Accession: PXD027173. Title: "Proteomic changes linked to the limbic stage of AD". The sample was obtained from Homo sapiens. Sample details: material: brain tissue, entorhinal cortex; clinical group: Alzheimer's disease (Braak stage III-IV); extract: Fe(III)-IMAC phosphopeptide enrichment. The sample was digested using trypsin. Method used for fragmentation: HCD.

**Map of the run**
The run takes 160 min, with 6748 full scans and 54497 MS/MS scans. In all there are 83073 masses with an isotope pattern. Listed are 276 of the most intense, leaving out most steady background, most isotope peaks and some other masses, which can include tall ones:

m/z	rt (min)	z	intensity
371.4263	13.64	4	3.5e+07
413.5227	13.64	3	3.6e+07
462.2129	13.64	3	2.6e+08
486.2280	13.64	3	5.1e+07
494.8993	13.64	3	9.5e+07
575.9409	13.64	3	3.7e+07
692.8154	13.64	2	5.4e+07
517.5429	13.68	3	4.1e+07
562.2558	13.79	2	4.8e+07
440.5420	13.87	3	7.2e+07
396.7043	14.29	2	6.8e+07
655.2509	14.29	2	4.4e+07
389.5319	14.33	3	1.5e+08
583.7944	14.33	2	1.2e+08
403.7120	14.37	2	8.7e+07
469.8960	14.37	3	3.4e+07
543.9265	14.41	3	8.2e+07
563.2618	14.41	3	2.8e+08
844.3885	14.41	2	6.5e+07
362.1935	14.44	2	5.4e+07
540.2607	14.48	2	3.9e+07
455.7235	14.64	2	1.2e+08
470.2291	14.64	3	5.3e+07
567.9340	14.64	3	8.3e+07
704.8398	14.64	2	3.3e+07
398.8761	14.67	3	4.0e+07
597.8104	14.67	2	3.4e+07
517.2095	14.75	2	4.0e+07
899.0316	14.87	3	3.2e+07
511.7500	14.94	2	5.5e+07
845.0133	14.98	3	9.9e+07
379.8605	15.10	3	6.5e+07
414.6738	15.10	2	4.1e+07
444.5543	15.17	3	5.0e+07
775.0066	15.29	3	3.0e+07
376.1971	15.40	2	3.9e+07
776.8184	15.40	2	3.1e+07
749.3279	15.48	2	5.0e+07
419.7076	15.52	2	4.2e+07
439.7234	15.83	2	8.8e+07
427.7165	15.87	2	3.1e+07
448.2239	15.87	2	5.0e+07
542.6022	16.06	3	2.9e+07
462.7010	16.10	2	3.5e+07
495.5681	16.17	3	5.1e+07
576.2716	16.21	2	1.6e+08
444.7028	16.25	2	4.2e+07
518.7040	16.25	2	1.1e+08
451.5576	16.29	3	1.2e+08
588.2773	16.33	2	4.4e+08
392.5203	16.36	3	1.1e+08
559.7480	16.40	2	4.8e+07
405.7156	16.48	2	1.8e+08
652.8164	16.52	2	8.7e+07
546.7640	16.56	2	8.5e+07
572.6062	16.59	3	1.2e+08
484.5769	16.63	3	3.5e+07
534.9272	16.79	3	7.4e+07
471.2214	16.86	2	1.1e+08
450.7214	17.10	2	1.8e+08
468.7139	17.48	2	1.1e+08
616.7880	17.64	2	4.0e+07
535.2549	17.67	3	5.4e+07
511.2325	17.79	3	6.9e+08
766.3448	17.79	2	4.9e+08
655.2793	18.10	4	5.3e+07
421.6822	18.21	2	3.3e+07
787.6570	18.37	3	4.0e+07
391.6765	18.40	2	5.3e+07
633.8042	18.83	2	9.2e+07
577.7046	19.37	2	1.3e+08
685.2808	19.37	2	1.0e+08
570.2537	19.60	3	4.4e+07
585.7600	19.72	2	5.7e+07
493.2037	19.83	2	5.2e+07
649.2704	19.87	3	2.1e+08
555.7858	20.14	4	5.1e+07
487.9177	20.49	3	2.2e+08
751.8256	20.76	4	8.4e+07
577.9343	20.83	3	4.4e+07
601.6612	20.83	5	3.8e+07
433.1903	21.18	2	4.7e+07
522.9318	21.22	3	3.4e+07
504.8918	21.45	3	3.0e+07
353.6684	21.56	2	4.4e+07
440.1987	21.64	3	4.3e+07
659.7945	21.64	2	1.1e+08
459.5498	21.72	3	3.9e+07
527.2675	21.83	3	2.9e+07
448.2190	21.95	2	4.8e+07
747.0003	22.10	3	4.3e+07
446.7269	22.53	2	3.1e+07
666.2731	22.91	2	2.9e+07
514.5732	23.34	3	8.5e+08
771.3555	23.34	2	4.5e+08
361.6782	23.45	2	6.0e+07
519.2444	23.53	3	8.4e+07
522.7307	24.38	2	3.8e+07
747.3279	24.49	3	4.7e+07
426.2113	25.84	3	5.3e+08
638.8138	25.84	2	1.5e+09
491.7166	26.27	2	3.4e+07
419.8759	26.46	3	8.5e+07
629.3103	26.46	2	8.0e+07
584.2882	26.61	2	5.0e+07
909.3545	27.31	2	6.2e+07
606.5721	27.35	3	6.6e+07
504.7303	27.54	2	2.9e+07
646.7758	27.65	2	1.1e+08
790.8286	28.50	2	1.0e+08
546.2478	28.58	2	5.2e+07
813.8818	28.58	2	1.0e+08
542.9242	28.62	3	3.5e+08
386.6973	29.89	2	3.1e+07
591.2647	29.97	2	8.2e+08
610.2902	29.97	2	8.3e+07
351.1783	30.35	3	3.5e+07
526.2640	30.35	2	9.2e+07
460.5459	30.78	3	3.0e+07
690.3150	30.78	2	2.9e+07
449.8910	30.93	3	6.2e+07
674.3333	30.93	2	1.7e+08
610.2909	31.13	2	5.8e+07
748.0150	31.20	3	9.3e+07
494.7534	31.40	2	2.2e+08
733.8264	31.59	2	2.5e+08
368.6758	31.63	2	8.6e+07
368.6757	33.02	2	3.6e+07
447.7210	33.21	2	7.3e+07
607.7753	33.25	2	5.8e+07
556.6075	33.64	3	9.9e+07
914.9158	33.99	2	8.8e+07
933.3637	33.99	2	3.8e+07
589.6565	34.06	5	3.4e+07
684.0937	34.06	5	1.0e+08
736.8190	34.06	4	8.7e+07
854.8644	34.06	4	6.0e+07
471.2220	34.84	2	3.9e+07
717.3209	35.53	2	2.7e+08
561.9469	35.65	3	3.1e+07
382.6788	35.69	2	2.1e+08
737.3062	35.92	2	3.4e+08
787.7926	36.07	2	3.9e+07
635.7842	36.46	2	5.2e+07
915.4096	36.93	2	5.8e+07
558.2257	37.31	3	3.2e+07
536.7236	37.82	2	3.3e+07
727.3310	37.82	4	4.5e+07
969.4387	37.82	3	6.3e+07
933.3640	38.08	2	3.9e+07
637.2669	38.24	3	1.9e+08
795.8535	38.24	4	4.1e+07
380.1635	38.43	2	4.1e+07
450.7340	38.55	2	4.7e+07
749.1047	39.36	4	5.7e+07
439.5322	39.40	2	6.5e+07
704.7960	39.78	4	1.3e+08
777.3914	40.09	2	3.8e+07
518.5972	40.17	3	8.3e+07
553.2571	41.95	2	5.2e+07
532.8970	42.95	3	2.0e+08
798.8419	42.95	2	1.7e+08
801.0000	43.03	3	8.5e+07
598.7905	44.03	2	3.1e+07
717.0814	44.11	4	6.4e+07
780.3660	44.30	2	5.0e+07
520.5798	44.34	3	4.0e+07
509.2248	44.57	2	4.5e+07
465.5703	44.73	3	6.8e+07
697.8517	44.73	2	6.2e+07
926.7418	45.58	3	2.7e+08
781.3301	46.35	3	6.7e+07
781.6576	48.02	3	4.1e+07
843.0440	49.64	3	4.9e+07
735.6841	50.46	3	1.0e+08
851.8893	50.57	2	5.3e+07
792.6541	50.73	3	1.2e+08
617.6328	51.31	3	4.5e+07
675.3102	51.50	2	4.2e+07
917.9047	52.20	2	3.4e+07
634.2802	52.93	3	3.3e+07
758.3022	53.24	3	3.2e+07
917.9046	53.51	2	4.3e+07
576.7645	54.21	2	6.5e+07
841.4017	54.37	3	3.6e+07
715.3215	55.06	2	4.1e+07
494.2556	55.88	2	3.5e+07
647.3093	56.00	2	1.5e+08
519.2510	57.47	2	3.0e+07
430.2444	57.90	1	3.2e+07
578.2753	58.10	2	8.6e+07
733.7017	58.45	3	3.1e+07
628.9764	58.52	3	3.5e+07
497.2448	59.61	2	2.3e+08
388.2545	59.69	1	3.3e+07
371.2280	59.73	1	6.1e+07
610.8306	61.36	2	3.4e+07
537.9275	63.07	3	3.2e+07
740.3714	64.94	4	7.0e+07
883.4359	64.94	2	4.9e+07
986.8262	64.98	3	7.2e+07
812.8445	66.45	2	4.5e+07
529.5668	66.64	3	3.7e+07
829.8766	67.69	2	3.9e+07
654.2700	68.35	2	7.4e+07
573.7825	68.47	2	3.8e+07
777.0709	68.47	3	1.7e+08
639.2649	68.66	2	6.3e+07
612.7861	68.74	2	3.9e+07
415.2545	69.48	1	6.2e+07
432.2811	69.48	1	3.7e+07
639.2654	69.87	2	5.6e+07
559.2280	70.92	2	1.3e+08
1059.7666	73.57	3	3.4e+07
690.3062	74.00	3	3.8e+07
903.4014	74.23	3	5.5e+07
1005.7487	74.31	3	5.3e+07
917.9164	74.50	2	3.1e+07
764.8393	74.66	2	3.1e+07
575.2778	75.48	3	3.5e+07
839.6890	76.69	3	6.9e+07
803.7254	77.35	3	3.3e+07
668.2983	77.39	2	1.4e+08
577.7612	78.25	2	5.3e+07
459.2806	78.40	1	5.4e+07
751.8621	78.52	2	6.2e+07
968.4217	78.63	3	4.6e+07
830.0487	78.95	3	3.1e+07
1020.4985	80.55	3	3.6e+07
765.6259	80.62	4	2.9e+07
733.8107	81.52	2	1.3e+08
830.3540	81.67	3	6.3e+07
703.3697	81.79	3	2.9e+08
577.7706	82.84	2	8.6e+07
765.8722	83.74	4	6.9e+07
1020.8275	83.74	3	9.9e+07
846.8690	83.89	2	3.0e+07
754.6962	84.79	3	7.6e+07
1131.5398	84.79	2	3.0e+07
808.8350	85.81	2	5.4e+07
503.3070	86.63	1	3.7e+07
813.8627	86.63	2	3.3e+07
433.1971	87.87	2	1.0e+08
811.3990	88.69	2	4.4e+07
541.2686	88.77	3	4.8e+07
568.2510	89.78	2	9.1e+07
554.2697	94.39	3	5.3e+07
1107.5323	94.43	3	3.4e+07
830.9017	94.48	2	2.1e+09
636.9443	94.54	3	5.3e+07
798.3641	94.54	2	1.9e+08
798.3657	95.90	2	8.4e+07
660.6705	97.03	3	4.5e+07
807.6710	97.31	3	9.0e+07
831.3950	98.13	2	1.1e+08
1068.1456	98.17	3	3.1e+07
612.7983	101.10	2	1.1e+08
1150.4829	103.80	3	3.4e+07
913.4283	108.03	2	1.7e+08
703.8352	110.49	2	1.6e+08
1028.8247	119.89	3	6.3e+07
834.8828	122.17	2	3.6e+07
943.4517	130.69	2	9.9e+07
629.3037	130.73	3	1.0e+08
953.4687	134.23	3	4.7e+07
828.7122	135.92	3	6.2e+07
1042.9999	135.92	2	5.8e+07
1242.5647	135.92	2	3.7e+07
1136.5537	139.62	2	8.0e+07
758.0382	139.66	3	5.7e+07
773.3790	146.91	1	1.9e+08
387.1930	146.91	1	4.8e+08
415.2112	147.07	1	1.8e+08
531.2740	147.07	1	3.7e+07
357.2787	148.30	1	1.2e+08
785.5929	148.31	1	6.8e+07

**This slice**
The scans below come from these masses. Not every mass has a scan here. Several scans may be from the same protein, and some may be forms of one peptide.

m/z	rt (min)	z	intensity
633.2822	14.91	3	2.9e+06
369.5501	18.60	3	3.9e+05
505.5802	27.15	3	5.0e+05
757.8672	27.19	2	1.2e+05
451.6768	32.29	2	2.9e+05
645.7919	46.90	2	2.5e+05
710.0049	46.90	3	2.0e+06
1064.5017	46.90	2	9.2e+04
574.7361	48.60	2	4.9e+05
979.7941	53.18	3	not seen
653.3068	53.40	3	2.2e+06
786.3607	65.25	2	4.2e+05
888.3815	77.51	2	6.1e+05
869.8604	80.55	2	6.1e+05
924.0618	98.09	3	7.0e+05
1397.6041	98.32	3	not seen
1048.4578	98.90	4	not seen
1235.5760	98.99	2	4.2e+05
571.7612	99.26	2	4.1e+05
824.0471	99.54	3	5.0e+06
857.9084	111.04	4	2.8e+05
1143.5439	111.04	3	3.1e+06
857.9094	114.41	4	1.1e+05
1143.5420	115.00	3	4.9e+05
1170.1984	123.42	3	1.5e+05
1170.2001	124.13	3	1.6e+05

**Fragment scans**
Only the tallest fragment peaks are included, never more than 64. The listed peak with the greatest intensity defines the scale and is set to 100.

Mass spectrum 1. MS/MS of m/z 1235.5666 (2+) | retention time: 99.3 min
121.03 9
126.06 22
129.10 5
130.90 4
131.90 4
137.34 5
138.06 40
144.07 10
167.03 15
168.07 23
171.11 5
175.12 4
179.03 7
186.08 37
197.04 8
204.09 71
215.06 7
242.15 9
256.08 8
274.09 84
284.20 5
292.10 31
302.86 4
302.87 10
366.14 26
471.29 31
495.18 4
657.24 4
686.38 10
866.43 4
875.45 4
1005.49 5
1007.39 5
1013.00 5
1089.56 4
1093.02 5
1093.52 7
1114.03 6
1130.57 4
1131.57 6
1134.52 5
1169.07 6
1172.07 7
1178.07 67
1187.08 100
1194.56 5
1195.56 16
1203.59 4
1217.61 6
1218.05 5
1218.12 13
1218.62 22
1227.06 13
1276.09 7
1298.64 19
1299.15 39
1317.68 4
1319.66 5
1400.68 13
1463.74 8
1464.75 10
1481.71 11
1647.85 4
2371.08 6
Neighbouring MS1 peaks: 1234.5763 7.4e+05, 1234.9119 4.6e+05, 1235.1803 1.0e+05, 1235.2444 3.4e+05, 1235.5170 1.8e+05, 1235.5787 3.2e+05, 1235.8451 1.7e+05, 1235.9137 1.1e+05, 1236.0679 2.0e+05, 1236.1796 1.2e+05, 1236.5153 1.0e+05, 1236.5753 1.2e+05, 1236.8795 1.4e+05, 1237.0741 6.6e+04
Assignment: KYSS[Phospho]C[Carbamidomethyl]STIFLDDSTVSQPNLK
ID confidence: speculative
Not ruled out: KYS[Phospho]SC[Carbamidomethyl]STIFLDDSTVSQPNLK (speculative); KYSSC[Carbamidomethyl]S[Phospho]TIFLDDSTVSQPNLK (speculative); KYSSC[Carbamidomethyl]ST[Phospho]IFLDDSTVSQPNLK (speculative)
The site of the modification is ambiguous.
Annotation, assuming the first:
ion	m/z
y1-18	129.10
y4	471.29
y6	686.38
b8	1007.39
y11	1203.59
p-17^2	1227.06
y13	1463.74
y13 13C	1464.75

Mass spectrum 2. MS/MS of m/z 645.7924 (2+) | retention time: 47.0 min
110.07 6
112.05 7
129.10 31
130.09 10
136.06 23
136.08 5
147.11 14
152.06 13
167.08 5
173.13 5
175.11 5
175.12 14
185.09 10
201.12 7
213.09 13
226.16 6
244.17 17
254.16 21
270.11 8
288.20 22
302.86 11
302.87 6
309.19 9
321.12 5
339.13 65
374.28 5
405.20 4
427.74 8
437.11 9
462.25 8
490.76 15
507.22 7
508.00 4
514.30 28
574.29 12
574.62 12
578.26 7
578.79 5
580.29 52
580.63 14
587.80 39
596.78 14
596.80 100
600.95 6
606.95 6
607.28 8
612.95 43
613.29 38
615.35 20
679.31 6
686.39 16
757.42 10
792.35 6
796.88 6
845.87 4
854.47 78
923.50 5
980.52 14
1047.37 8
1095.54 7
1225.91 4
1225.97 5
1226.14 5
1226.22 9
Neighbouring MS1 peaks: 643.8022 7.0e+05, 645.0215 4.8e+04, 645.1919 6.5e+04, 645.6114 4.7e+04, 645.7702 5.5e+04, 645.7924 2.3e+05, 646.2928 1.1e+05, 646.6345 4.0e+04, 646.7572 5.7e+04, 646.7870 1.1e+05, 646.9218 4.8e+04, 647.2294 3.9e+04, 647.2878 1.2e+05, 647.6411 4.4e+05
Assignment: PDGS[Phospho]PAATPEIR
ID confidence: firm
Annotation:
ion	m/z
y1	175.12
a2	185.09
b2	213.09
b3	270.11
y2	288.20
b4-98	339.13
y8^2	427.74
b4	437.11
y9-98^2	462.25
y10-98^2	490.76
b6-98	507.22
y4	514.30
b7-98	578.26
p-98^2	596.80
y5	615.35
b8-98	679.31
y6	686.39
y7	757.42
y8	854.47
y9-98	923.50
y10-98	980.52
y11-98	1095.54

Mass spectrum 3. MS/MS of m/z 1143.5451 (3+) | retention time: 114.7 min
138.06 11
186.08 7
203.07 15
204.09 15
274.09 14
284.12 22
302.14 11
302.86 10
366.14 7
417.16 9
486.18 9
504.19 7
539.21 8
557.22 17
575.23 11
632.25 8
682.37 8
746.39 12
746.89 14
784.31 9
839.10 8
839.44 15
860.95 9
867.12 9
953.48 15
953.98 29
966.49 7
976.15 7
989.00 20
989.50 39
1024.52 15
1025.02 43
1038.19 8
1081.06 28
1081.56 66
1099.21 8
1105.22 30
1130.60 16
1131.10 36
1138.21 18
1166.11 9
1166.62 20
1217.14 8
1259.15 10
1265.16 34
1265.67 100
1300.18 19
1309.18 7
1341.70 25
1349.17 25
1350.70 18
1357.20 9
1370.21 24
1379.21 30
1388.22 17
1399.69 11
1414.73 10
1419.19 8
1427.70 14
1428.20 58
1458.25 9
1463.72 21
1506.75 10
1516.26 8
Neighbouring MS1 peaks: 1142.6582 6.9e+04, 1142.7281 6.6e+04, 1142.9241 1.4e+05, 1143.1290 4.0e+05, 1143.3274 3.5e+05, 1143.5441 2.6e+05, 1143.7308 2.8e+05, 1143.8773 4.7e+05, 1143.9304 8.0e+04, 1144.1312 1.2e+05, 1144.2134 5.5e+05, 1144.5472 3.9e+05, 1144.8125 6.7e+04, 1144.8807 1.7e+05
Assignment: DSVDSAGTS[Phospho]PTAVLAAGEEVGAGGGPGGGRPGAGTPLR
ID confidence: good
Annotation:
ion	m/z
b2	203.07
b3-18	284.12
b3	302.14
b4	417.16
b5-18	486.18
b5	504.19
b6-18	557.22
b6	575.23
b7	632.25
y16^2	682.37
y18^2	746.39
y18^2 13C	746.89
y22^2	953.48
y22^2 13C	953.98
y23^2	989.00
y23^2 13C	989.50
y24^2	1024.52
y25^2	1081.06
y25^2 13C	1081.56
y26^2	1130.60
y26^2 13C	1131.10
y27^2	1166.11
y27^2 13C	1166.62
y29^2	1265.16
y29^2 13C	1265.67
y32-17^2	1419.19
y32^2	1427.70

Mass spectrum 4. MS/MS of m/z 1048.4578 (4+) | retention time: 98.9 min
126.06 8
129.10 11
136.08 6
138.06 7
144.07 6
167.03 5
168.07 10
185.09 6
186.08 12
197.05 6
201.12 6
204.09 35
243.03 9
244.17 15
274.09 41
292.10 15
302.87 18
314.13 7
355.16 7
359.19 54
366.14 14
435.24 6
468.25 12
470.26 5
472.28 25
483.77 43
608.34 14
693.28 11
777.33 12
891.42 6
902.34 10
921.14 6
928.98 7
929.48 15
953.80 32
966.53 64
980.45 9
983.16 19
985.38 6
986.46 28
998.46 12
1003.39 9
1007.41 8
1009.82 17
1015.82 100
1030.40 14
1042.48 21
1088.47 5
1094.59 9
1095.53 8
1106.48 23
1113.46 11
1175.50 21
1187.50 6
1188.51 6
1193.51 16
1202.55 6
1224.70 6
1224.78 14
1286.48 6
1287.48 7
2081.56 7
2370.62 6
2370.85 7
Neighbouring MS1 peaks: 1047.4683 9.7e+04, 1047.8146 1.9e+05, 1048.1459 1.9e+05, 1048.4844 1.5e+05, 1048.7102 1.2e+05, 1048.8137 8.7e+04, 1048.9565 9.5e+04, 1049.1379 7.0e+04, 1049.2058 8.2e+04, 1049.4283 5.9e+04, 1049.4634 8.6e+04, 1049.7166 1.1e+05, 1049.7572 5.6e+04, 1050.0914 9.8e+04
Assignment: APT[Phospho]PVSASSEVSPESQEDSETPAEEDSGSEQPPNSVLPDK
ID confidence: speculative
Not ruled out: APTPVS[Phospho]ASSEVSPESQEDSETPAEEDSGSEQPPNSVLPDK (speculative); APTPVSAS[Phospho]SEVSPESQEDSETPAEEDSGSEQPPNSVLPDK (speculative); APTPVSASS[Phospho]EVSPESQEDSETPAEEDSGSEQPPNSVLPDK (speculative)
The site of the modification is ambiguous.
Annotation, assuming the first:
ion	m/z
y1-18	129.10
internal SPE	314.13
internal EQP	355.16
y3	359.19
y8^2	435.24
y4	472.28
y9^2	483.77
internal PPNSVL	608.34
y9	966.53
y19^2	998.46
b10	1007.41
b11-18	1088.47
y10	1094.59
b12-98	1095.53
b11	1106.48
b12-18	1175.50
b12	1193.51

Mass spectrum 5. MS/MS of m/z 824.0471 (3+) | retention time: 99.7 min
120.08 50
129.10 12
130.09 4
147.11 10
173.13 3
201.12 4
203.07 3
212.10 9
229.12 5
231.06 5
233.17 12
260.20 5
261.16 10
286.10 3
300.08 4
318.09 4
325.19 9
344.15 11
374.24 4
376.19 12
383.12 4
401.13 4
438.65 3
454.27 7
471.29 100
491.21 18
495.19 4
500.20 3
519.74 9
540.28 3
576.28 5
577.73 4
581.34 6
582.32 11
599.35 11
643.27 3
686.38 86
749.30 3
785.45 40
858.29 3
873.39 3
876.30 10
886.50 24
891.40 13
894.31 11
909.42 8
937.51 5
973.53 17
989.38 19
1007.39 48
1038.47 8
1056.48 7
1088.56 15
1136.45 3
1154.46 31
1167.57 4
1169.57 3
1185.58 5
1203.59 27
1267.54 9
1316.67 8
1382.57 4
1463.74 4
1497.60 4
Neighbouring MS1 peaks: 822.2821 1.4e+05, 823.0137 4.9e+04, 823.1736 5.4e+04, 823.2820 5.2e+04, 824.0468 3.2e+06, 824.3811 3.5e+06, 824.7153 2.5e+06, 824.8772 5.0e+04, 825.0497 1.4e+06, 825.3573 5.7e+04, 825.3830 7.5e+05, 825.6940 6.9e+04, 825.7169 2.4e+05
Assignment: KYSS[Phospho]C[Carbamidomethyl]STIFLDDSTVSQPNLK
ID confidence: tentative
Not ruled out: KYS[Phospho]SC[Carbamidomethyl]STIFLDDSTVSQPNLK (tentative); KYSSC[Carbamidomethyl]S[Phospho]TIFLDDSTVSQPNLK (speculative)
The site of the modification is ambiguous.
Annotation, assuming the first:
ion	m/z
immonium F	120.08
y1-18	129.10
y1-17	130.09
y1	147.11
internal TV-28	173.13
internal TV	201.12
internal DS	203.07
internal PN	212.10
internal LD	229.12
internal DD	231.06
internal IF-28	233.17
y2	260.20
internal IF	261.16
internal DDS-18	300.08
internal DDS	318.09
internal PNL	325.19
internal LDD	344.15
y3	374.24
internal FLD	376.19
b7-18^2	438.65
y4-17	454.27
y4	471.29
internal FLDD	491.21
b8-18^2	495.19
b9^2	577.73
y5-17	582.32
y5	599.35
y6	686.38
b12^2	749.30
y7	785.45
b7-18	876.30
y8	886.50
b7	894.31
b8-98	909.42
y9	973.53
b8-18	989.38
b8	1007.39
b9-98	1056.48
y10	1088.56
b9-18	1136.45
b9	1154.46
b10-98	1169.57
y11-18	1185.58
y11	1203.59
b10	1267.54
y12	1316.67
b11	1382.57
y13	1463.74
b12	1497.60

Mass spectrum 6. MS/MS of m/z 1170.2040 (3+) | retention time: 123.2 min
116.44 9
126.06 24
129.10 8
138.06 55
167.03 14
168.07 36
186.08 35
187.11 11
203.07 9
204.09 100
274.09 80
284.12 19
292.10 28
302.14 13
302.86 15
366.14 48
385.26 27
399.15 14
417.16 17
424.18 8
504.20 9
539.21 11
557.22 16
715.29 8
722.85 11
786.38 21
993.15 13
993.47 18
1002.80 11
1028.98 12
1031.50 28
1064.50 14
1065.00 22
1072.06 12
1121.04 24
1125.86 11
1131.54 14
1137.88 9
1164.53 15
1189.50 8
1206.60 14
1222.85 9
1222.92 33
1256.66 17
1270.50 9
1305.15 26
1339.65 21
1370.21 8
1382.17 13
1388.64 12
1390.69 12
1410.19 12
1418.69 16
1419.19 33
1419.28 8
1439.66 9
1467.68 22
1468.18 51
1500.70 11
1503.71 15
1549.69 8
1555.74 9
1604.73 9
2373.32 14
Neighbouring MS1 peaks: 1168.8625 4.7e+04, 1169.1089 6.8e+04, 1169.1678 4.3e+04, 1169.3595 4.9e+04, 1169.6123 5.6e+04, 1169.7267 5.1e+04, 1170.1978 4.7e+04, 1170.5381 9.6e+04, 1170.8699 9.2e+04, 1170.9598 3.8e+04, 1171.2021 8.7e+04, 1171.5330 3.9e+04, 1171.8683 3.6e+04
Compared with scan 3, this peptide measures about 79.98 Da heavier. Shared peaks include that scan's b2, b3, b4 and b5. Moved by the same mass, divided by the ion's charge: that scan's y18^2 to 786.38, y22^2 to 993.47, y23^2 to 1028.98, y24^2 to 1064.50, y25^2 to 1121.04.
Assignment: DSVDSAGTS[Phospho]PTAVLAAGEEVGAGGGPGGGRPGAGT[Phospho]PLR
ID confidence: good
Annotation:
ion	m/z
b2	203.07
b3-18	284.12
b3	302.14
y3	385.26
b4-18	399.15
b4	417.16
b5	504.20
b6-18	557.22
b8-18	715.29
y18^2	786.38
y22^2	993.47
y23^2	1028.98
y24^2	1064.50
y24^2 13C	1065.00
y25-98^2	1072.06
y25^2	1121.04
p-17^3	1164.53
y29^2	1305.15
y30-98^2	1339.65
y30^2	1388.64
y32-98^2	1418.69
y32-98^2 13C	1419.19
y32^2	1467.68
y32^2 13C	1468.18

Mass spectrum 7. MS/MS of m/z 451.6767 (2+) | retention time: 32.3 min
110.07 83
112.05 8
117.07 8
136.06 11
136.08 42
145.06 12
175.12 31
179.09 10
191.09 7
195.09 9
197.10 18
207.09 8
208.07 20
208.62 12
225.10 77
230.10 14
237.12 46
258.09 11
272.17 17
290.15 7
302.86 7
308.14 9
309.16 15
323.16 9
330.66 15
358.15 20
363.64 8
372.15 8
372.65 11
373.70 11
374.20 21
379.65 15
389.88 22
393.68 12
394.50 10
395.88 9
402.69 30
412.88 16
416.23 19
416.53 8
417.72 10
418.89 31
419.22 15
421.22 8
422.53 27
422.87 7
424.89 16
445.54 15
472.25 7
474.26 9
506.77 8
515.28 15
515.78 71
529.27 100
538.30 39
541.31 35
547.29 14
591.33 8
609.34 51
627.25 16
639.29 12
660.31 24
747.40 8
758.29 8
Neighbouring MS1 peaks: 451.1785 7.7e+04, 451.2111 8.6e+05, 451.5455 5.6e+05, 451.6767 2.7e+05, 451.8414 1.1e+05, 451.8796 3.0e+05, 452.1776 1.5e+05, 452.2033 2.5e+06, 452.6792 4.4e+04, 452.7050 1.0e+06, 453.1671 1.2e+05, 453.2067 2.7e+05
Assignment: GSMGS[Phospho]LDR
ID confidence: firm
Annotation:
ion	m/z
a2	117.07
b2	145.06
y1	175.12
b3-18	258.09
y2	290.15
y6-98^2	330.66
y6^2	379.65
p-98^2	402.69
y4-98	472.25
y5-98	529.27
y5	627.25
y6-98	660.31
y6	758.29

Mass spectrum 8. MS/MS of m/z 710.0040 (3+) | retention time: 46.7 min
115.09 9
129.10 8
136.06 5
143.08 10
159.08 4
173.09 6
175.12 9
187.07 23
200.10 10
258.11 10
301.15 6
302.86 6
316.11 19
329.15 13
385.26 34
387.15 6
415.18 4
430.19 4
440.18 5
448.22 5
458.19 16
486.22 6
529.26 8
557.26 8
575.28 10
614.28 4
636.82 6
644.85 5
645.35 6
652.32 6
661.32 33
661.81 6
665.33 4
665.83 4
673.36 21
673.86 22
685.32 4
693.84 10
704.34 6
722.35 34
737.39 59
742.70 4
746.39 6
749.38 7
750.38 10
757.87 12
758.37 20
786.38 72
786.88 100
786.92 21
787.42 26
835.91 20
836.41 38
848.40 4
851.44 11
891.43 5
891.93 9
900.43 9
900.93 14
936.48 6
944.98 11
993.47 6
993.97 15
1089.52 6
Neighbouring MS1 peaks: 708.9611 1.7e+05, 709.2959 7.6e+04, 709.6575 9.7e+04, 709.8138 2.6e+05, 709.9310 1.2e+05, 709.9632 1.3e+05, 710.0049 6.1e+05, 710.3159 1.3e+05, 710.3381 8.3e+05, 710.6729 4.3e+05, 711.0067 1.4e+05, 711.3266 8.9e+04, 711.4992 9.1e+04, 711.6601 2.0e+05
Assignment: AEDAARANSDRYAVYWNR
ID confidence: good
Annotation:
ion	m/z
a2	173.09
y1	175.12
b3	316.11
b4	387.15
a5	430.19
b5-18	440.18
b5	458.19
b6	614.28
y10^2	665.33
y10^2 13C	665.83
b7	685.32
p-17^3	704.34
y11^2	722.35
y12^2	757.87
y12^2 13C	758.37
y13^2	835.91
y13^2 13C	836.41

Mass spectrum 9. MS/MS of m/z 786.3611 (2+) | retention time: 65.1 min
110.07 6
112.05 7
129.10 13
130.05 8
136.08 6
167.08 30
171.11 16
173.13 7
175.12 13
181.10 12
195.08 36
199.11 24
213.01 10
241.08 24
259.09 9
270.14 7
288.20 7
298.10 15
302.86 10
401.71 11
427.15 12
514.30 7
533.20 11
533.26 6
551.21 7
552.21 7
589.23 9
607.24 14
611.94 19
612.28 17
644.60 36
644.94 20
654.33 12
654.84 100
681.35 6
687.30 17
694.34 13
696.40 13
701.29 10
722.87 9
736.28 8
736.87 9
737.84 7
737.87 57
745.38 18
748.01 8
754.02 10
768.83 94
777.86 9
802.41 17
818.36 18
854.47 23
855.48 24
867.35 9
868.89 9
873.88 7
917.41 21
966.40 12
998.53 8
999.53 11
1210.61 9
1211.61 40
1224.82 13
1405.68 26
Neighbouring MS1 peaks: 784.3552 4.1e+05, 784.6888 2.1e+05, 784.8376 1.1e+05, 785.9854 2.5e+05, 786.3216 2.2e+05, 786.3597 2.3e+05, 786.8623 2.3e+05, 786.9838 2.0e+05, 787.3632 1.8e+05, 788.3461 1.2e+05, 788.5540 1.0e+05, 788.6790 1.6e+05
Compared with scan 2, this peptide measures about 281.14 Da heavier. Shared peaks include scan 2's y1, y2, y4 and y8.
Assignment: PS[Phospho]PPDGSPAATPEIR
ID confidence: good
Annotation:
ion	m/z
b2-98	167.08
y1	175.12
y2	288.20
y4	514.30
y13^2	654.33
y14^2	737.84
y8	854.47
y8 13C	855.48
y10	998.53
y12	1210.61

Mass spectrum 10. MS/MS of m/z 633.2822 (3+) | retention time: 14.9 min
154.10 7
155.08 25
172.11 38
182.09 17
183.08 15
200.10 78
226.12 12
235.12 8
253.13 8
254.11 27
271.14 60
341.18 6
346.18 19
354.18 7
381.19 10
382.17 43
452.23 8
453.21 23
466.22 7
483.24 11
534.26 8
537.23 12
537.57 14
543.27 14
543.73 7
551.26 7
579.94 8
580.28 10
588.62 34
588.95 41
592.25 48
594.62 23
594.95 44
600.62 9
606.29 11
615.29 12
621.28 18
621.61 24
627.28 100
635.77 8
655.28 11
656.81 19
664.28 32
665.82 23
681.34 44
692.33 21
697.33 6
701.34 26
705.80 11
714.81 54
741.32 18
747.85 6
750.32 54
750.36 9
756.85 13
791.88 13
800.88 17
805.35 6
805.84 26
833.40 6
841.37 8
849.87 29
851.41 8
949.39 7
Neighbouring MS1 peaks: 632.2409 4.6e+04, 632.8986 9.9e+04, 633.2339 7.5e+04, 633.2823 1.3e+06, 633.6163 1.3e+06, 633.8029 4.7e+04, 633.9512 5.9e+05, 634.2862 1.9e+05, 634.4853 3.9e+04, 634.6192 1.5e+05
Assignment: none found

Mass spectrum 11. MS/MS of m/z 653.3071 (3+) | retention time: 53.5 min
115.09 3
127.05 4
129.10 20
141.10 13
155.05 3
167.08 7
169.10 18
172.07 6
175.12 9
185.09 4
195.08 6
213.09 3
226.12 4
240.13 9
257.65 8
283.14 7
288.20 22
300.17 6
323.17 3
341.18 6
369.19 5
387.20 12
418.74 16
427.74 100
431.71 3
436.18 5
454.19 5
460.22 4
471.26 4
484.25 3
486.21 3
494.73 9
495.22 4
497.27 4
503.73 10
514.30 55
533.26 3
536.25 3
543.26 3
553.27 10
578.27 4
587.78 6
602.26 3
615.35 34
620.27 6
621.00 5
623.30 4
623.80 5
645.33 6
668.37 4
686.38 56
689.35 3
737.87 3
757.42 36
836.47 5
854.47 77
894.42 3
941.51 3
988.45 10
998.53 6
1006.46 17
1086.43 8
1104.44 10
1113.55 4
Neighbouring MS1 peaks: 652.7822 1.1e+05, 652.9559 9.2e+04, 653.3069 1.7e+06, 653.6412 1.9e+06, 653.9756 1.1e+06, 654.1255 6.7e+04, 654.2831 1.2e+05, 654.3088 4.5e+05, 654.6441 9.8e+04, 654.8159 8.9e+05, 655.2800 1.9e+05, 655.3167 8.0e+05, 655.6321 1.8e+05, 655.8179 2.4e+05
Against scan 9, the neutral mass is about 386.19 Da heavier. Shared peaks include scan 9's y1, y2, y4, y8 and y10.
Assignment: GNKSPS[Phospho]PPDGSPAATPEIR
ID confidence: firm
Annotation:
ion	m/z
internal PA-28	141.10
b2-17	155.05
internal SP-18	167.08
internal PA	169.10
b2	172.07
y1	175.12
internal SP	185.09
internal PD	213.09
internal PAA	240.13
y4^2	257.65
b3-17	283.14
y2	288.20
b3	300.17
internal PAAT	341.18
b4-18	369.19
b4	387.20
y8-18^2	418.74
y8^2	427.74
b9-98^2	431.71
internal PPDGS	454.19
b10-98^2	460.22
y9^2	471.26
b5	484.25
y4-17	497.27
b11-98^2	503.73
y4	514.30
b6-98	553.27
b13-98^2	587.78
y5	615.35
b14-98^2	623.30
b14-98^2 13C	623.80
y13-18^2	645.33
y6-18	668.37
y6	686.38
y7	757.42
y8-18	836.47
y8	854.47
y9	941.51
y10	998.53
b11-98	1006.46
b11-18	1086.43
b11	1104.44
y11	1113.55

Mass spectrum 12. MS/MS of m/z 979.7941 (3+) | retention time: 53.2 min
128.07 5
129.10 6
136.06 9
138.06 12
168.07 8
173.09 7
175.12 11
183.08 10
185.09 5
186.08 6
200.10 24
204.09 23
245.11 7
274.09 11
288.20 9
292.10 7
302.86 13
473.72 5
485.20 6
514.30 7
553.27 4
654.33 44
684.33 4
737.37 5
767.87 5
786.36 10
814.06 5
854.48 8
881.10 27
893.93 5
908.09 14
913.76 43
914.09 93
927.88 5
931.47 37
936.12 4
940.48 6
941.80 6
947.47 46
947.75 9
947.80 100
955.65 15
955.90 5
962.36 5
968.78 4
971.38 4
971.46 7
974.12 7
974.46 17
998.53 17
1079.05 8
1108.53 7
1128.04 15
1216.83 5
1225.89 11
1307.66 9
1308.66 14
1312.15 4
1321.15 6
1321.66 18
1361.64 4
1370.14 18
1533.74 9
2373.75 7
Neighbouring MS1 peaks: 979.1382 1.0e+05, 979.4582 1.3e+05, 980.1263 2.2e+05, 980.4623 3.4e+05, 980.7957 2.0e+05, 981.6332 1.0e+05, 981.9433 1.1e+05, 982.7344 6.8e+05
Relative to scan 11, this peptide measures about 979.46 Da heavier. Shared peaks include that scan's y1, y2, y4, y8 and y10.
Assignment: AQPSDNAPAKGNKSPS[Phospho]PPDGSPAATPEIR
ID confidence: good
Annotation:
ion	m/z
y1	175.12
b2-17	183.08
b2	200.10
y2	288.20
y4	514.30
y13^2	654.33
y15-98^2	737.37
y15^2	786.36
y8	854.48
y17^2	893.93
p-17^3	974.12
p-17^3 13C	974.46
y10	998.53
y13	1307.66
y13 13C	1308.66

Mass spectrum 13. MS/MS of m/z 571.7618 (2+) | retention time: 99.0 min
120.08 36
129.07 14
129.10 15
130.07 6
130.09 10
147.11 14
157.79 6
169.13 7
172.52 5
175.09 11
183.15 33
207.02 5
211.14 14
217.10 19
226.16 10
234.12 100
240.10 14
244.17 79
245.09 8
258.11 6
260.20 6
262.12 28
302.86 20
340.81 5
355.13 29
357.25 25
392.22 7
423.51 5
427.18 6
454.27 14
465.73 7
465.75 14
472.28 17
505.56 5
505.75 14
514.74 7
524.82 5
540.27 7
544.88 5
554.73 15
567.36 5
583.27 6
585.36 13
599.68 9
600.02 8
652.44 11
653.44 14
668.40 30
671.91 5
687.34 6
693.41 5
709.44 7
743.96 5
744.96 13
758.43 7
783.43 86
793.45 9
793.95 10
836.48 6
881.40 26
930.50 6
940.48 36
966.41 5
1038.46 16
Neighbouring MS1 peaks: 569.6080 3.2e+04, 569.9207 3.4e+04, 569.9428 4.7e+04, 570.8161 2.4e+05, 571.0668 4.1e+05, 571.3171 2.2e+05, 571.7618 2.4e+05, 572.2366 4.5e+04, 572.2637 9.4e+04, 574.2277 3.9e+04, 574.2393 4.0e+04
Assignment: NFDT[Phospho]LDLPK
ID confidence: firm
Annotation:
ion	m/z
immonium F	120.08
y1-18	129.10
y1-17	130.09
y1	147.11
internal LP-28	183.15
internal LP	211.14
y2-18	226.16
a2	234.12
y2	244.17
b2-17	245.09
b2	262.12
y3	357.25
y7-98^2	392.22
y4-18	454.27
y8-98^2	465.75
y4	472.28
y8^2	514.74
y5	585.36
y6-98	668.40
y7-98	783.43
y7	881.40
y8-98	930.50

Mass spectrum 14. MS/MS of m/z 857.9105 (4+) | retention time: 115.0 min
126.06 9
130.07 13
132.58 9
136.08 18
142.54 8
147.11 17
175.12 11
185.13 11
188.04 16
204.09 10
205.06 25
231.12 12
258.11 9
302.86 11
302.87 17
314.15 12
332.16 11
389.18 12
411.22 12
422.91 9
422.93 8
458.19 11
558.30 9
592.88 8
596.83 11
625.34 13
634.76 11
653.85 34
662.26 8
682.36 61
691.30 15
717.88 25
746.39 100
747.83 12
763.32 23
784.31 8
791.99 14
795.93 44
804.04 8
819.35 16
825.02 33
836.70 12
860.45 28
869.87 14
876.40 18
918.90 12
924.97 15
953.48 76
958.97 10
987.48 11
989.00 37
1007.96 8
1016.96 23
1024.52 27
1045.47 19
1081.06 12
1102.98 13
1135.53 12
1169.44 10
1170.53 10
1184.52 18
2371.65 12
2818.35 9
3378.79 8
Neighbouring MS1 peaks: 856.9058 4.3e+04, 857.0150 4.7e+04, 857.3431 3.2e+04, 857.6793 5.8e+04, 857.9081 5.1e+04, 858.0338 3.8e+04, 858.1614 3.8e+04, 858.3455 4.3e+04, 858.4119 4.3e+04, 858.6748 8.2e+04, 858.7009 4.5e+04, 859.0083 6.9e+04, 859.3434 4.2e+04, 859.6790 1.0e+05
Assignment: DSVDSAGTS[Phospho]PTAVLAAGEEVGAGGGPGGGRPGAGTPLR
ID confidence: tentative
Not ruled out: DSVDS[Phospho]AGTSPTAVLAAGEEVGAGGGPGGGRPGAGTPLR (speculative); DS[Phospho]VDSAGTSPTAVLAAGEEVGAGGGPGGGRPGAGTPLR (speculative); DSVDSAGT[Phospho]SPTAVLAAGEEVGAGGGPGGGRPGAGTPLR (speculative)
The site of the modification is ambiguous.
Annotation, assuming the first:
ion	m/z
y1	175.12
internal LA	185.13
internal AGE	258.11
y13^2	596.83
y14^2	625.34
y15^2	653.85
y16^2	682.36
y17^2	717.88
y18^2	746.39
y19^2	795.93
y20^2	860.45
y21^2	924.97
y22^2	953.48
y23^2	989.00
y24^2	1024.52
y25^2	1081.06
b12	1169.44
b13-98	1170.53

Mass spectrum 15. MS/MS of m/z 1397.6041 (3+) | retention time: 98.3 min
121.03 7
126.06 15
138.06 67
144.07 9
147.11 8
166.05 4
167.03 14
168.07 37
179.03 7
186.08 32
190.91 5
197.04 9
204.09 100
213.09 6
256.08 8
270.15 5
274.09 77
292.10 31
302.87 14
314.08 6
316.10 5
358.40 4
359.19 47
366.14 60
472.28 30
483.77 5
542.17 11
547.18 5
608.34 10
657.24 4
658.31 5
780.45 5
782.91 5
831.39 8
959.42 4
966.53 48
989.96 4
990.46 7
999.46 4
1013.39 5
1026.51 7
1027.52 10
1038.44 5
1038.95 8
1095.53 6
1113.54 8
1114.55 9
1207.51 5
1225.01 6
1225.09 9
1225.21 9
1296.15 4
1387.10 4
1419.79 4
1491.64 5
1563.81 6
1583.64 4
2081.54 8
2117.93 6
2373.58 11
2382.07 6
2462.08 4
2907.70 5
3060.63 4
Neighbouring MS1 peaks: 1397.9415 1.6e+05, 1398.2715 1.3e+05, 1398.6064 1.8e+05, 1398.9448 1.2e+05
Assignment: APTPVSASSEVSPESQEDSETPAEEDSGS[Phospho]EQPPNSVLPDK
ID confidence: tentative
Not ruled out: APTPVSASSEVSPESQEDSETPAEEDS[Phospho]GSEQPPNSVLPDK (speculative)
The site of the modification is ambiguous.
Annotation, assuming the first:
ion	m/z
y1	147.11
b3	270.15
y3	359.19
y4	472.28
y9^2	483.77
y9	966.53
b11	1026.51
y19^2	1038.44
y19^2 13C	1038.95
b12-18	1095.53
b12	1113.54
b12 13C	1114.55

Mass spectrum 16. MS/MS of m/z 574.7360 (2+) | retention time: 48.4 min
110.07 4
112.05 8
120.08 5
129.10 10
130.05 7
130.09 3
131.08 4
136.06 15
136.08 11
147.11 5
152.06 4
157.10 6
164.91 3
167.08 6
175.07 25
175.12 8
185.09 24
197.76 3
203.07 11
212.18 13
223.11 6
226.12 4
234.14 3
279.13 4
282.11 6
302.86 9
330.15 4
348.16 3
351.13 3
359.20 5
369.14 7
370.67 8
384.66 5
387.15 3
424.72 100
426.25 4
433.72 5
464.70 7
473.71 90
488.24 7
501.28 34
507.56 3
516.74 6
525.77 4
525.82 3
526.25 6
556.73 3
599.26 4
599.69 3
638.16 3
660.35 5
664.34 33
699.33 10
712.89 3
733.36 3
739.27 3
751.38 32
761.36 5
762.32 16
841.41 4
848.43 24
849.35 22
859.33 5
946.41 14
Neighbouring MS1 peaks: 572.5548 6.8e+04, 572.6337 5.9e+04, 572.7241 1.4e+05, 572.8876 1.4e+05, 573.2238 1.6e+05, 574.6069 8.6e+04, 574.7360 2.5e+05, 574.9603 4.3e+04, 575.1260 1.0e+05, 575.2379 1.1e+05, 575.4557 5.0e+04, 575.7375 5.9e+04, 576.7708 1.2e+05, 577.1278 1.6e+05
Assignment: DSPSYGSLS[Phospho]R
ID confidence: tentative
Not ruled out: DSPSYGS[Phospho]LSR (tentative)
The site of the modification is ambiguous.
Annotation, assuming the first:
ion	m/z
immonium Y	136.08
internal SP-28	157.10
internal SP-18	167.08
a2	175.07
y1	175.12
internal SP	185.09
b2	203.07
b3-18	282.11
internal PSY-18	330.15
internal PSY	348.16
b4-18	369.14
b4	387.15
y8-98^2	424.72
y8-18^2	464.70
y8^2	473.71
y5-98	501.28
y5	599.26
y6-98	664.34
y7-98	751.38
y6	762.32
y8-98	848.43
y7	849.35
y8	946.41

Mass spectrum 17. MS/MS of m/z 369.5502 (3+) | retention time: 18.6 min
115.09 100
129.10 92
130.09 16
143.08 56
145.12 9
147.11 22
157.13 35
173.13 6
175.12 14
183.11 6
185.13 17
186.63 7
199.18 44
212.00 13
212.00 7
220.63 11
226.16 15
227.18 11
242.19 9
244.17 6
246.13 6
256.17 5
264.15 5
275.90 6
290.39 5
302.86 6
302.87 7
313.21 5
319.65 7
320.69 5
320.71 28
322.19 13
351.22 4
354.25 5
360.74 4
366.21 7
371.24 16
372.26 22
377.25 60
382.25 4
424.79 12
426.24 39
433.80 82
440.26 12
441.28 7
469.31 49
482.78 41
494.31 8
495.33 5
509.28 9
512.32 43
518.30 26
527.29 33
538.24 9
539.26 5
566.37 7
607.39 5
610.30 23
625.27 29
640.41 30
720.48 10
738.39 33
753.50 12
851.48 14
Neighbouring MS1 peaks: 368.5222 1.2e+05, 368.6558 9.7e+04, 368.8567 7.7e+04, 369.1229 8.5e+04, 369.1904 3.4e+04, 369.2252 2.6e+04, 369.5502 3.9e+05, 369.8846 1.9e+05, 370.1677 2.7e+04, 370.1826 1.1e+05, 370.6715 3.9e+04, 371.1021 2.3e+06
Assignment: AALLKAS[Phospho]PKK
ID confidence: firm
Annotation:
ion	m/z
a2	115.09
y1-18	129.10
y1-17	130.09
b2	143.08
y1	147.11
internal AL-28	157.13
internal AL	185.13
y3^2	186.63
internal LL-28	199.18
internal PK	226.16
internal LL	227.18
internal LK	242.19
b3	256.17
y6-98^2	320.71
y8^3	322.19
y3-18	354.25
y3	372.26
y7-98^2	377.25
y7^2	426.24
y8-98^2	433.80
y4-98	441.28
y9-98^2	469.31
y8^2	482.78
y5-98	512.32
y9^2	518.30
y4	539.26
y5	610.30
y6-98	640.41
y6	738.39
y7-98	753.50
y7	851.48

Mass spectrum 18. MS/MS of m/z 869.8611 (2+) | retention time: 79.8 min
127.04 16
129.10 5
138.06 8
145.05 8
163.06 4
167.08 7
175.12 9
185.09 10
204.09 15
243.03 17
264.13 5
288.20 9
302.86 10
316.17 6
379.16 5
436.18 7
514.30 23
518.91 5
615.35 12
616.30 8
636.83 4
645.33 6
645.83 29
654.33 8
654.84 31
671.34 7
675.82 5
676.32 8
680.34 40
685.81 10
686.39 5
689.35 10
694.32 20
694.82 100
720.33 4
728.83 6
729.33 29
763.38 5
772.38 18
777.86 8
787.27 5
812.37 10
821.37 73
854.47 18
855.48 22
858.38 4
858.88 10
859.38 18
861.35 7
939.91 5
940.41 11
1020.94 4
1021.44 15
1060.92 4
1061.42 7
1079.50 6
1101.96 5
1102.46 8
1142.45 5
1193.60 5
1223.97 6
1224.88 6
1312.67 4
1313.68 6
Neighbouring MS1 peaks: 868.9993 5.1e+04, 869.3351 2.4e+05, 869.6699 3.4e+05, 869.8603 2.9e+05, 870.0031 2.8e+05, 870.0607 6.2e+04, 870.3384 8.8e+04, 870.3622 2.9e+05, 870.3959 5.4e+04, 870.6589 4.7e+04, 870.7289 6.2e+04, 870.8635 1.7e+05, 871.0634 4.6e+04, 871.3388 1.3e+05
Against scan 9, this peptide measures about 167.00 Da heavier. The peaks in common include that scan's y1, y2, y4 and y8.
Assignment: SPS[Phospho]PPDGS[Phospho]PAATPEIR
ID confidence: good
Not ruled out: S[Phospho]PSPPDGS[Phospho]PAATPEIR (speculative)
The site of the modification is ambiguous.
Annotation, assuming the first:
ion	m/z
b2-18	167.08
y1	175.12
b2	185.09
y2	288.20
y4	514.30
y5	615.35
y13-98^2	645.33
y6	686.39
y13^2	694.32
y14-98^2	728.83
b8-98	787.27
y8	854.47

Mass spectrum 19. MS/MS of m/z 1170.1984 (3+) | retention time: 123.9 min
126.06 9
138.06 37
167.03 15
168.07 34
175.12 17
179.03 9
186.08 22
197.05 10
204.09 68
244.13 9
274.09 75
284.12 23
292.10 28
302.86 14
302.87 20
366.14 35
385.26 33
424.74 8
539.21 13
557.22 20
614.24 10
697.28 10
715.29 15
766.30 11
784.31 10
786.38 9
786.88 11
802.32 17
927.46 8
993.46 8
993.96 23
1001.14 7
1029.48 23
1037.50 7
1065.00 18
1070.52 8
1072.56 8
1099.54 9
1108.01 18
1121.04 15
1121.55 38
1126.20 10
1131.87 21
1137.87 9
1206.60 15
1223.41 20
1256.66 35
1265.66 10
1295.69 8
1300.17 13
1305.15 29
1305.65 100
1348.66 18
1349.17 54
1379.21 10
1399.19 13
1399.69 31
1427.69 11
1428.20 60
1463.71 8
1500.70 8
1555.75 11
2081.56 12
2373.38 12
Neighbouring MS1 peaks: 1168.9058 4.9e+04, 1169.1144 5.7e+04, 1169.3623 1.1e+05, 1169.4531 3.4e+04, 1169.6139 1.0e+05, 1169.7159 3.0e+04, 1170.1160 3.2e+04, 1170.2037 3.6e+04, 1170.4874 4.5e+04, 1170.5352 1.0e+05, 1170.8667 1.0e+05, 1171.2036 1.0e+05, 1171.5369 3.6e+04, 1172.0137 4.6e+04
Assignment: DS[Phospho]VDSAGTSPTAVLAAGEEVGAGGGPGGGRPGAGT[Phospho]PLR
ID confidence: tentative
Not ruled out: DSVDS[Phospho]AGTSPTAVLAAGEEVGAGGGPGGGRPGAGT[Phospho]PLR (tentative)
The site of the modification is ambiguous.
Annotation, assuming the first:
ion	m/z
y1	175.12
b3-98	284.12
y3	385.26
b6-98	557.22
b7-98	614.24
b8-98	715.29
y18^2	786.38
y18^2 13C	786.88
b9-98	802.32
y22^2	993.46
y25^2	1121.04
y25^2 13C	1121.55
y29^2	1305.15
y30^2	1348.66
y30^2 13C	1349.17
y31^2	1399.19
y31^2 13C	1399.69
y32^2	1427.69

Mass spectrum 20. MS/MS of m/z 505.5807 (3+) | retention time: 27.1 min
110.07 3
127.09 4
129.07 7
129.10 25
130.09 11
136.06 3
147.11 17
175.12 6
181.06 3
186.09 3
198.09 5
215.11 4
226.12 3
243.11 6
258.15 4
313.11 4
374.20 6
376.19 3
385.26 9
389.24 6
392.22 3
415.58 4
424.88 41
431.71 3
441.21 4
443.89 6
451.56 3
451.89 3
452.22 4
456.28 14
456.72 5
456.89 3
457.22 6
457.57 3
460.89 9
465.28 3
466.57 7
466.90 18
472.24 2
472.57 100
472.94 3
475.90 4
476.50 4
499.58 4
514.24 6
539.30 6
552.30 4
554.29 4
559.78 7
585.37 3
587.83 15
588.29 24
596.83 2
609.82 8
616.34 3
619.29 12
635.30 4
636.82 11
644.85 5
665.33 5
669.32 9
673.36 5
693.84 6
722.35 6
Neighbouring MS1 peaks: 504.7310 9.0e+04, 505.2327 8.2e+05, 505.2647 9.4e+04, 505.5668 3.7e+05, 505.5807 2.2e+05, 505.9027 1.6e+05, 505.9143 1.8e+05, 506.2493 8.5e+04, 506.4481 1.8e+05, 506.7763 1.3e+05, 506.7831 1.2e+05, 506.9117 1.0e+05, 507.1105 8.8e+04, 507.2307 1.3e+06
Assignment: AGGGPGGGRPGAGT[Phospho]PLR
ID confidence: firm
Annotation:
ion	m/z
b2	129.07
y1	175.12
b3	186.09
a4	215.11
internal PGA	226.12
b4	243.11
y3	385.26
y14^3	443.89
p-18^3	499.58
y12-98^2	539.30
y11^2	559.78
y13-98^2	587.83
y12^2	588.29
y14-98^2	616.34
y13^2	636.82
y15-98^2	644.85
y14^2	665.33
y16-98^2	673.36
y15^2	693.84
y16^2	722.35

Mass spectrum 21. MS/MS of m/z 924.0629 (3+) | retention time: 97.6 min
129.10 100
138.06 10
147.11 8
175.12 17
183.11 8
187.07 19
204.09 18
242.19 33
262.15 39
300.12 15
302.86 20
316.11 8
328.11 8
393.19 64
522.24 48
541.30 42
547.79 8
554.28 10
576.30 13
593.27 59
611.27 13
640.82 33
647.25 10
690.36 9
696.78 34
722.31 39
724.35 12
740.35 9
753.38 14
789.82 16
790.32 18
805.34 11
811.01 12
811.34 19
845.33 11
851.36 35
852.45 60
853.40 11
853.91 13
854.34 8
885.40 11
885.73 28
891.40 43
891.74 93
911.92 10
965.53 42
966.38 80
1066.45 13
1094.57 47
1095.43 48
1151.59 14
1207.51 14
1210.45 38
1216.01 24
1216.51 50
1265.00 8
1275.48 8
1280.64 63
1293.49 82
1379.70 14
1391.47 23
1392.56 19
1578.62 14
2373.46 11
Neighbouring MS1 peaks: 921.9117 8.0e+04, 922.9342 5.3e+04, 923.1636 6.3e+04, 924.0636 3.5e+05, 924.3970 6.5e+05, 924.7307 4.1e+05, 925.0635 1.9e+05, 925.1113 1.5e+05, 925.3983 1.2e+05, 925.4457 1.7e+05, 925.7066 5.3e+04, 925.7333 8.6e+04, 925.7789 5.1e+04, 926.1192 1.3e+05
Assignment: KLPSDPDVLEGEVT[Phospho]DEDEEAEMSR
ID confidence: firm
Annotation:
ion	m/z
y1	175.12
internal EG	187.07
b2	242.19
y2	262.15
internal PSD	300.12
internal EGE	316.11
internal DPD	328.11
y3	393.19
y4	522.24
b5	541.30
b10^2	547.79
internal PDVLE	554.28
b11^2	576.30
y5	593.27
internal PSDPDV	611.27
b12^2	640.82
y11-98^2	647.25
b13^2	690.36
y12-98^2	696.78
y6	722.31
b7	753.38
y14-98^2	789.82
y14-98^2 13C	790.32
y7	851.36
b8	852.45
b16-98^2	853.91
y15-98^2	854.34
p-98^3	891.40
p-98^3 13C	891.74
b9	965.53
y8	966.38
y19-98^2	1066.45
b10	1094.57
y9	1095.43
b11	1151.59
y10	1210.45
y22-98^2	1216.01
y22-98^2 13C	1216.51
y22^2	1265.00
b12	1280.64
y11-98	1293.49
b13	1379.70
y11	1391.47
y12-98	1392.56
y14-98	1578.62

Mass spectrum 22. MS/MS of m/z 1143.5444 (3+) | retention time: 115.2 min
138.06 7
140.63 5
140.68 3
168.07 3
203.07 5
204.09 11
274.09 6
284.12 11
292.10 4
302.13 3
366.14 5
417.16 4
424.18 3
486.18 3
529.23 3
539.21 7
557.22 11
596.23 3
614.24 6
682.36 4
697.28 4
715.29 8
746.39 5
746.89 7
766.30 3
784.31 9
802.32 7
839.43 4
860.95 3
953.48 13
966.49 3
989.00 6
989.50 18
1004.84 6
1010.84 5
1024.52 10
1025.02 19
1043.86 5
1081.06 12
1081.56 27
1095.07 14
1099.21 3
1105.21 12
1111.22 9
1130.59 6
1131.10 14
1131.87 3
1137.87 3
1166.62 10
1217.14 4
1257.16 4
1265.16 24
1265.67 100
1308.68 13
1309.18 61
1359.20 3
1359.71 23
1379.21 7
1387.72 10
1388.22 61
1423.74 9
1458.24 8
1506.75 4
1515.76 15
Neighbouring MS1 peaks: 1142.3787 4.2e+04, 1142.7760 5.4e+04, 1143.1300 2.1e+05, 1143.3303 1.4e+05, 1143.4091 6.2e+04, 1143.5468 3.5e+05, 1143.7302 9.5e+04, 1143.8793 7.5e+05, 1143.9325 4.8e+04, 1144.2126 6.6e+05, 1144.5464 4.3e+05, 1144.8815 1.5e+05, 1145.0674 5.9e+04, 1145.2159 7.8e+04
The same precursor as scan 3. A modification may sit on another residue here, which would move the fragments between the two sites. Recurring here: scan 3's y16^2, y18^2, y22^2, y23^2, y24^2, y25^2, y26^2 and y29^2.
Assignment: DSVDS[Phospho]AGTSPTAVLAAGEEVGAGGGPGGGRPGAGTPLR
ID confidence: good
Annotation:
ion	m/z
b2	203.07
b3-18	284.12
b3	302.13
b4	417.16
b5-98	486.18
b6-98	557.22
b7-98	614.24
y16^2	682.36
b8-98	715.29
y18^2	746.39
y18^2 13C	746.89
b9-98	802.32
y22^2	953.48
y23^2	989.00
y24^2	1024.52
y24^2 13C	1025.02
y25^2	1081.06
y25^2 13C	1081.56
y26^2	1130.59
y26^2 13C	1131.10
p-17^3	1137.87
y29^2	1265.16
y30^2	1308.68
y31^2	1359.20
y32-17^2	1379.21
y32^2	1387.72

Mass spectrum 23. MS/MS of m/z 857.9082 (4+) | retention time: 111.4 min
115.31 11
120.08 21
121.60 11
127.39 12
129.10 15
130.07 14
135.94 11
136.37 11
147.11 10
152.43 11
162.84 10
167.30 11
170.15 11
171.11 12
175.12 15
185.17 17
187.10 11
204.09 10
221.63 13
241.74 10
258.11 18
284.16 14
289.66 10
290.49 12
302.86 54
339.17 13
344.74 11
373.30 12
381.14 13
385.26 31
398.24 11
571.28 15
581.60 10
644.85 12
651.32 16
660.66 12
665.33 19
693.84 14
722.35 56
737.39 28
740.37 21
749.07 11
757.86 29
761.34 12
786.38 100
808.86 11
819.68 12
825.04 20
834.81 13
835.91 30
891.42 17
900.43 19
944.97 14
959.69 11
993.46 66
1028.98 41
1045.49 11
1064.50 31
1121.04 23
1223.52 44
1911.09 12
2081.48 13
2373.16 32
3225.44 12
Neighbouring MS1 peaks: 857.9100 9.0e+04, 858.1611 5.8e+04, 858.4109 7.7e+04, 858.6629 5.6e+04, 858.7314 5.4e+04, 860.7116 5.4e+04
Compared with scan 6, the neutral mass is about 79.99 Da lighter. Shared peaks include scan 6's y3, y18^2, y22^2, y23^2, y24^2 and y25^2.
Assignment: DSVDSAGTSPTAVLAAGEEVGAGGGPGGGRPGAGT[Phospho]PLR
ID confidence: good
Annotation:
ion	m/z
internal AV	171.11
y1	175.12
internal AGE	258.11
y3	385.26
y15-98^2	644.85
y14^2	665.33
y15^2	693.84
y16^2	722.35
y18-98^2	737.39
y17^2	757.86
y18^2	786.38
y19^2	835.91
y20-18^2	891.42
y20^2	900.43
y22^2	993.46
y23^2	1028.98
y24^2	1064.50
y25^2	1121.04

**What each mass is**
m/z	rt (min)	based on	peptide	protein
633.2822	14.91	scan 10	unknown	-
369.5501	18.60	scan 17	AALLKAS[Phospho]PKK	RPL14
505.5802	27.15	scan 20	AGGGPGGGRPGAGT[Phospho]PLR	TPRG1L
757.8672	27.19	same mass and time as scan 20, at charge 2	AGGGPGGGRPGAGT[Phospho]PLR	TPRG1L
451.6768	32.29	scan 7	GSMGS[Phospho]LDR	ARVCF
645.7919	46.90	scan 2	PDGS[Phospho]PAATPEIR	BIN1
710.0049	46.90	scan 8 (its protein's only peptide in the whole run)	AEDAARANSDRYAVYWNR	EFNA2 (rests on one peptide)
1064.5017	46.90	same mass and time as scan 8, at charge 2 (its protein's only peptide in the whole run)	AEDAARANSDRYAVYWNR	EFNA2 (rests on one peptide)
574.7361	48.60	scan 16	DSPSYGSLS[Phospho]R (site uncertain)	ARVCF
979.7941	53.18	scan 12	AQPSDNAPAKGNKSPS[Phospho]PPDGSPAATPEIR	BIN1
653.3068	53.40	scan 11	GNKSPS[Phospho]PPDGSPAATPEIR	BIN1
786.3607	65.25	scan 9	PS[Phospho]PPDGSPAATPEIR	BIN1
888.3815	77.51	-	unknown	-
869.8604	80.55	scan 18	SPS[Phospho]PPDGS[Phospho]PAATPEIR (site uncertain)	BIN1
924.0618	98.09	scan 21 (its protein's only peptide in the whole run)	KLPSDPDVLEGEVT[Phospho]DEDEEAEMSR	PLCL1 (rests on one peptide)
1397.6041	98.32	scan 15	APTPVSASSEVSPESQEDSETPAEEDSGS[Phospho]EQPPNSVLPDK (uncertain)	PLEKHO2, if the peptide is right
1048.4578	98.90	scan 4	APT[Phospho]PVSASSEVSPESQEDSETPAEEDSGSEQPPNSVLPDK (only a guess)	PLEKHO2, if the peptide is right
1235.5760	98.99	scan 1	KYSS[Phospho]C[Carbamidomethyl]STIFLDDSTVSQPNLK (only a guess)	CCNY, if the peptide is right
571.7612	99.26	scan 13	NFDT[Phospho]LDLPK	ARVCF
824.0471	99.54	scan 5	KYSS[Phospho]C[Carbamidomethyl]STIFLDDSTVSQPNLK (site uncertain)	CCNY
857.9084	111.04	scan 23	DSVDSAGTSPTAVLAAGEEVGAGGGPGGGRPGAGT[Phospho]PLR	TPRG1L
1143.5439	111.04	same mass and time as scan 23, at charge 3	DSVDSAGTSPTAVLAAGEEVGAGGGPGGGRPGAGT[Phospho]PLR	TPRG1L
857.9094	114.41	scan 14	DSVDSAGTS[Phospho]PTAVLAAGEEVGAGGGPGGGRPGAGTPLR (site uncertain)	TPRG1L
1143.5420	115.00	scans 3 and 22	DSVDS[Phospho]AGTSPTAVLAAGEEVGAGGGPGGGRPGAGTPLR	TPRG1L
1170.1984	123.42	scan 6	DSVDSAGTS[Phospho]PTAVLAAGEEVGAGGGPGGGRPGAGT[Phospho]PLR	TPRG1L
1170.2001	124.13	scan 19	DS[Phospho]VDSAGTSPTAVLAAGEEVGAGGGPGGGRPGAGT[Phospho]PLR (site uncertain)	TPRG1L

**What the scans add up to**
- Scans 2, 9, 11, 12 and 18: 5 peptides of Myc box-dependent-interacting protein 1 (BIN1, O00499). These scans cover residues 283-311 of its 593 residues.
- Scans 3, 6, 14, 19, 20, 22 and 23: 2 peptides of Tumor protein p63-regulated gene 1-like protein (TPRG1L, Q5T0D9). These scans cover residues 6-43 of its 272 residues.
- Scans 7, 13 and 16: 3 peptides of Splicing regulator ARVCF (ARVCF, O00192). These scans cover residues 197-206, 331-338 and 639-647 of its 962 residues.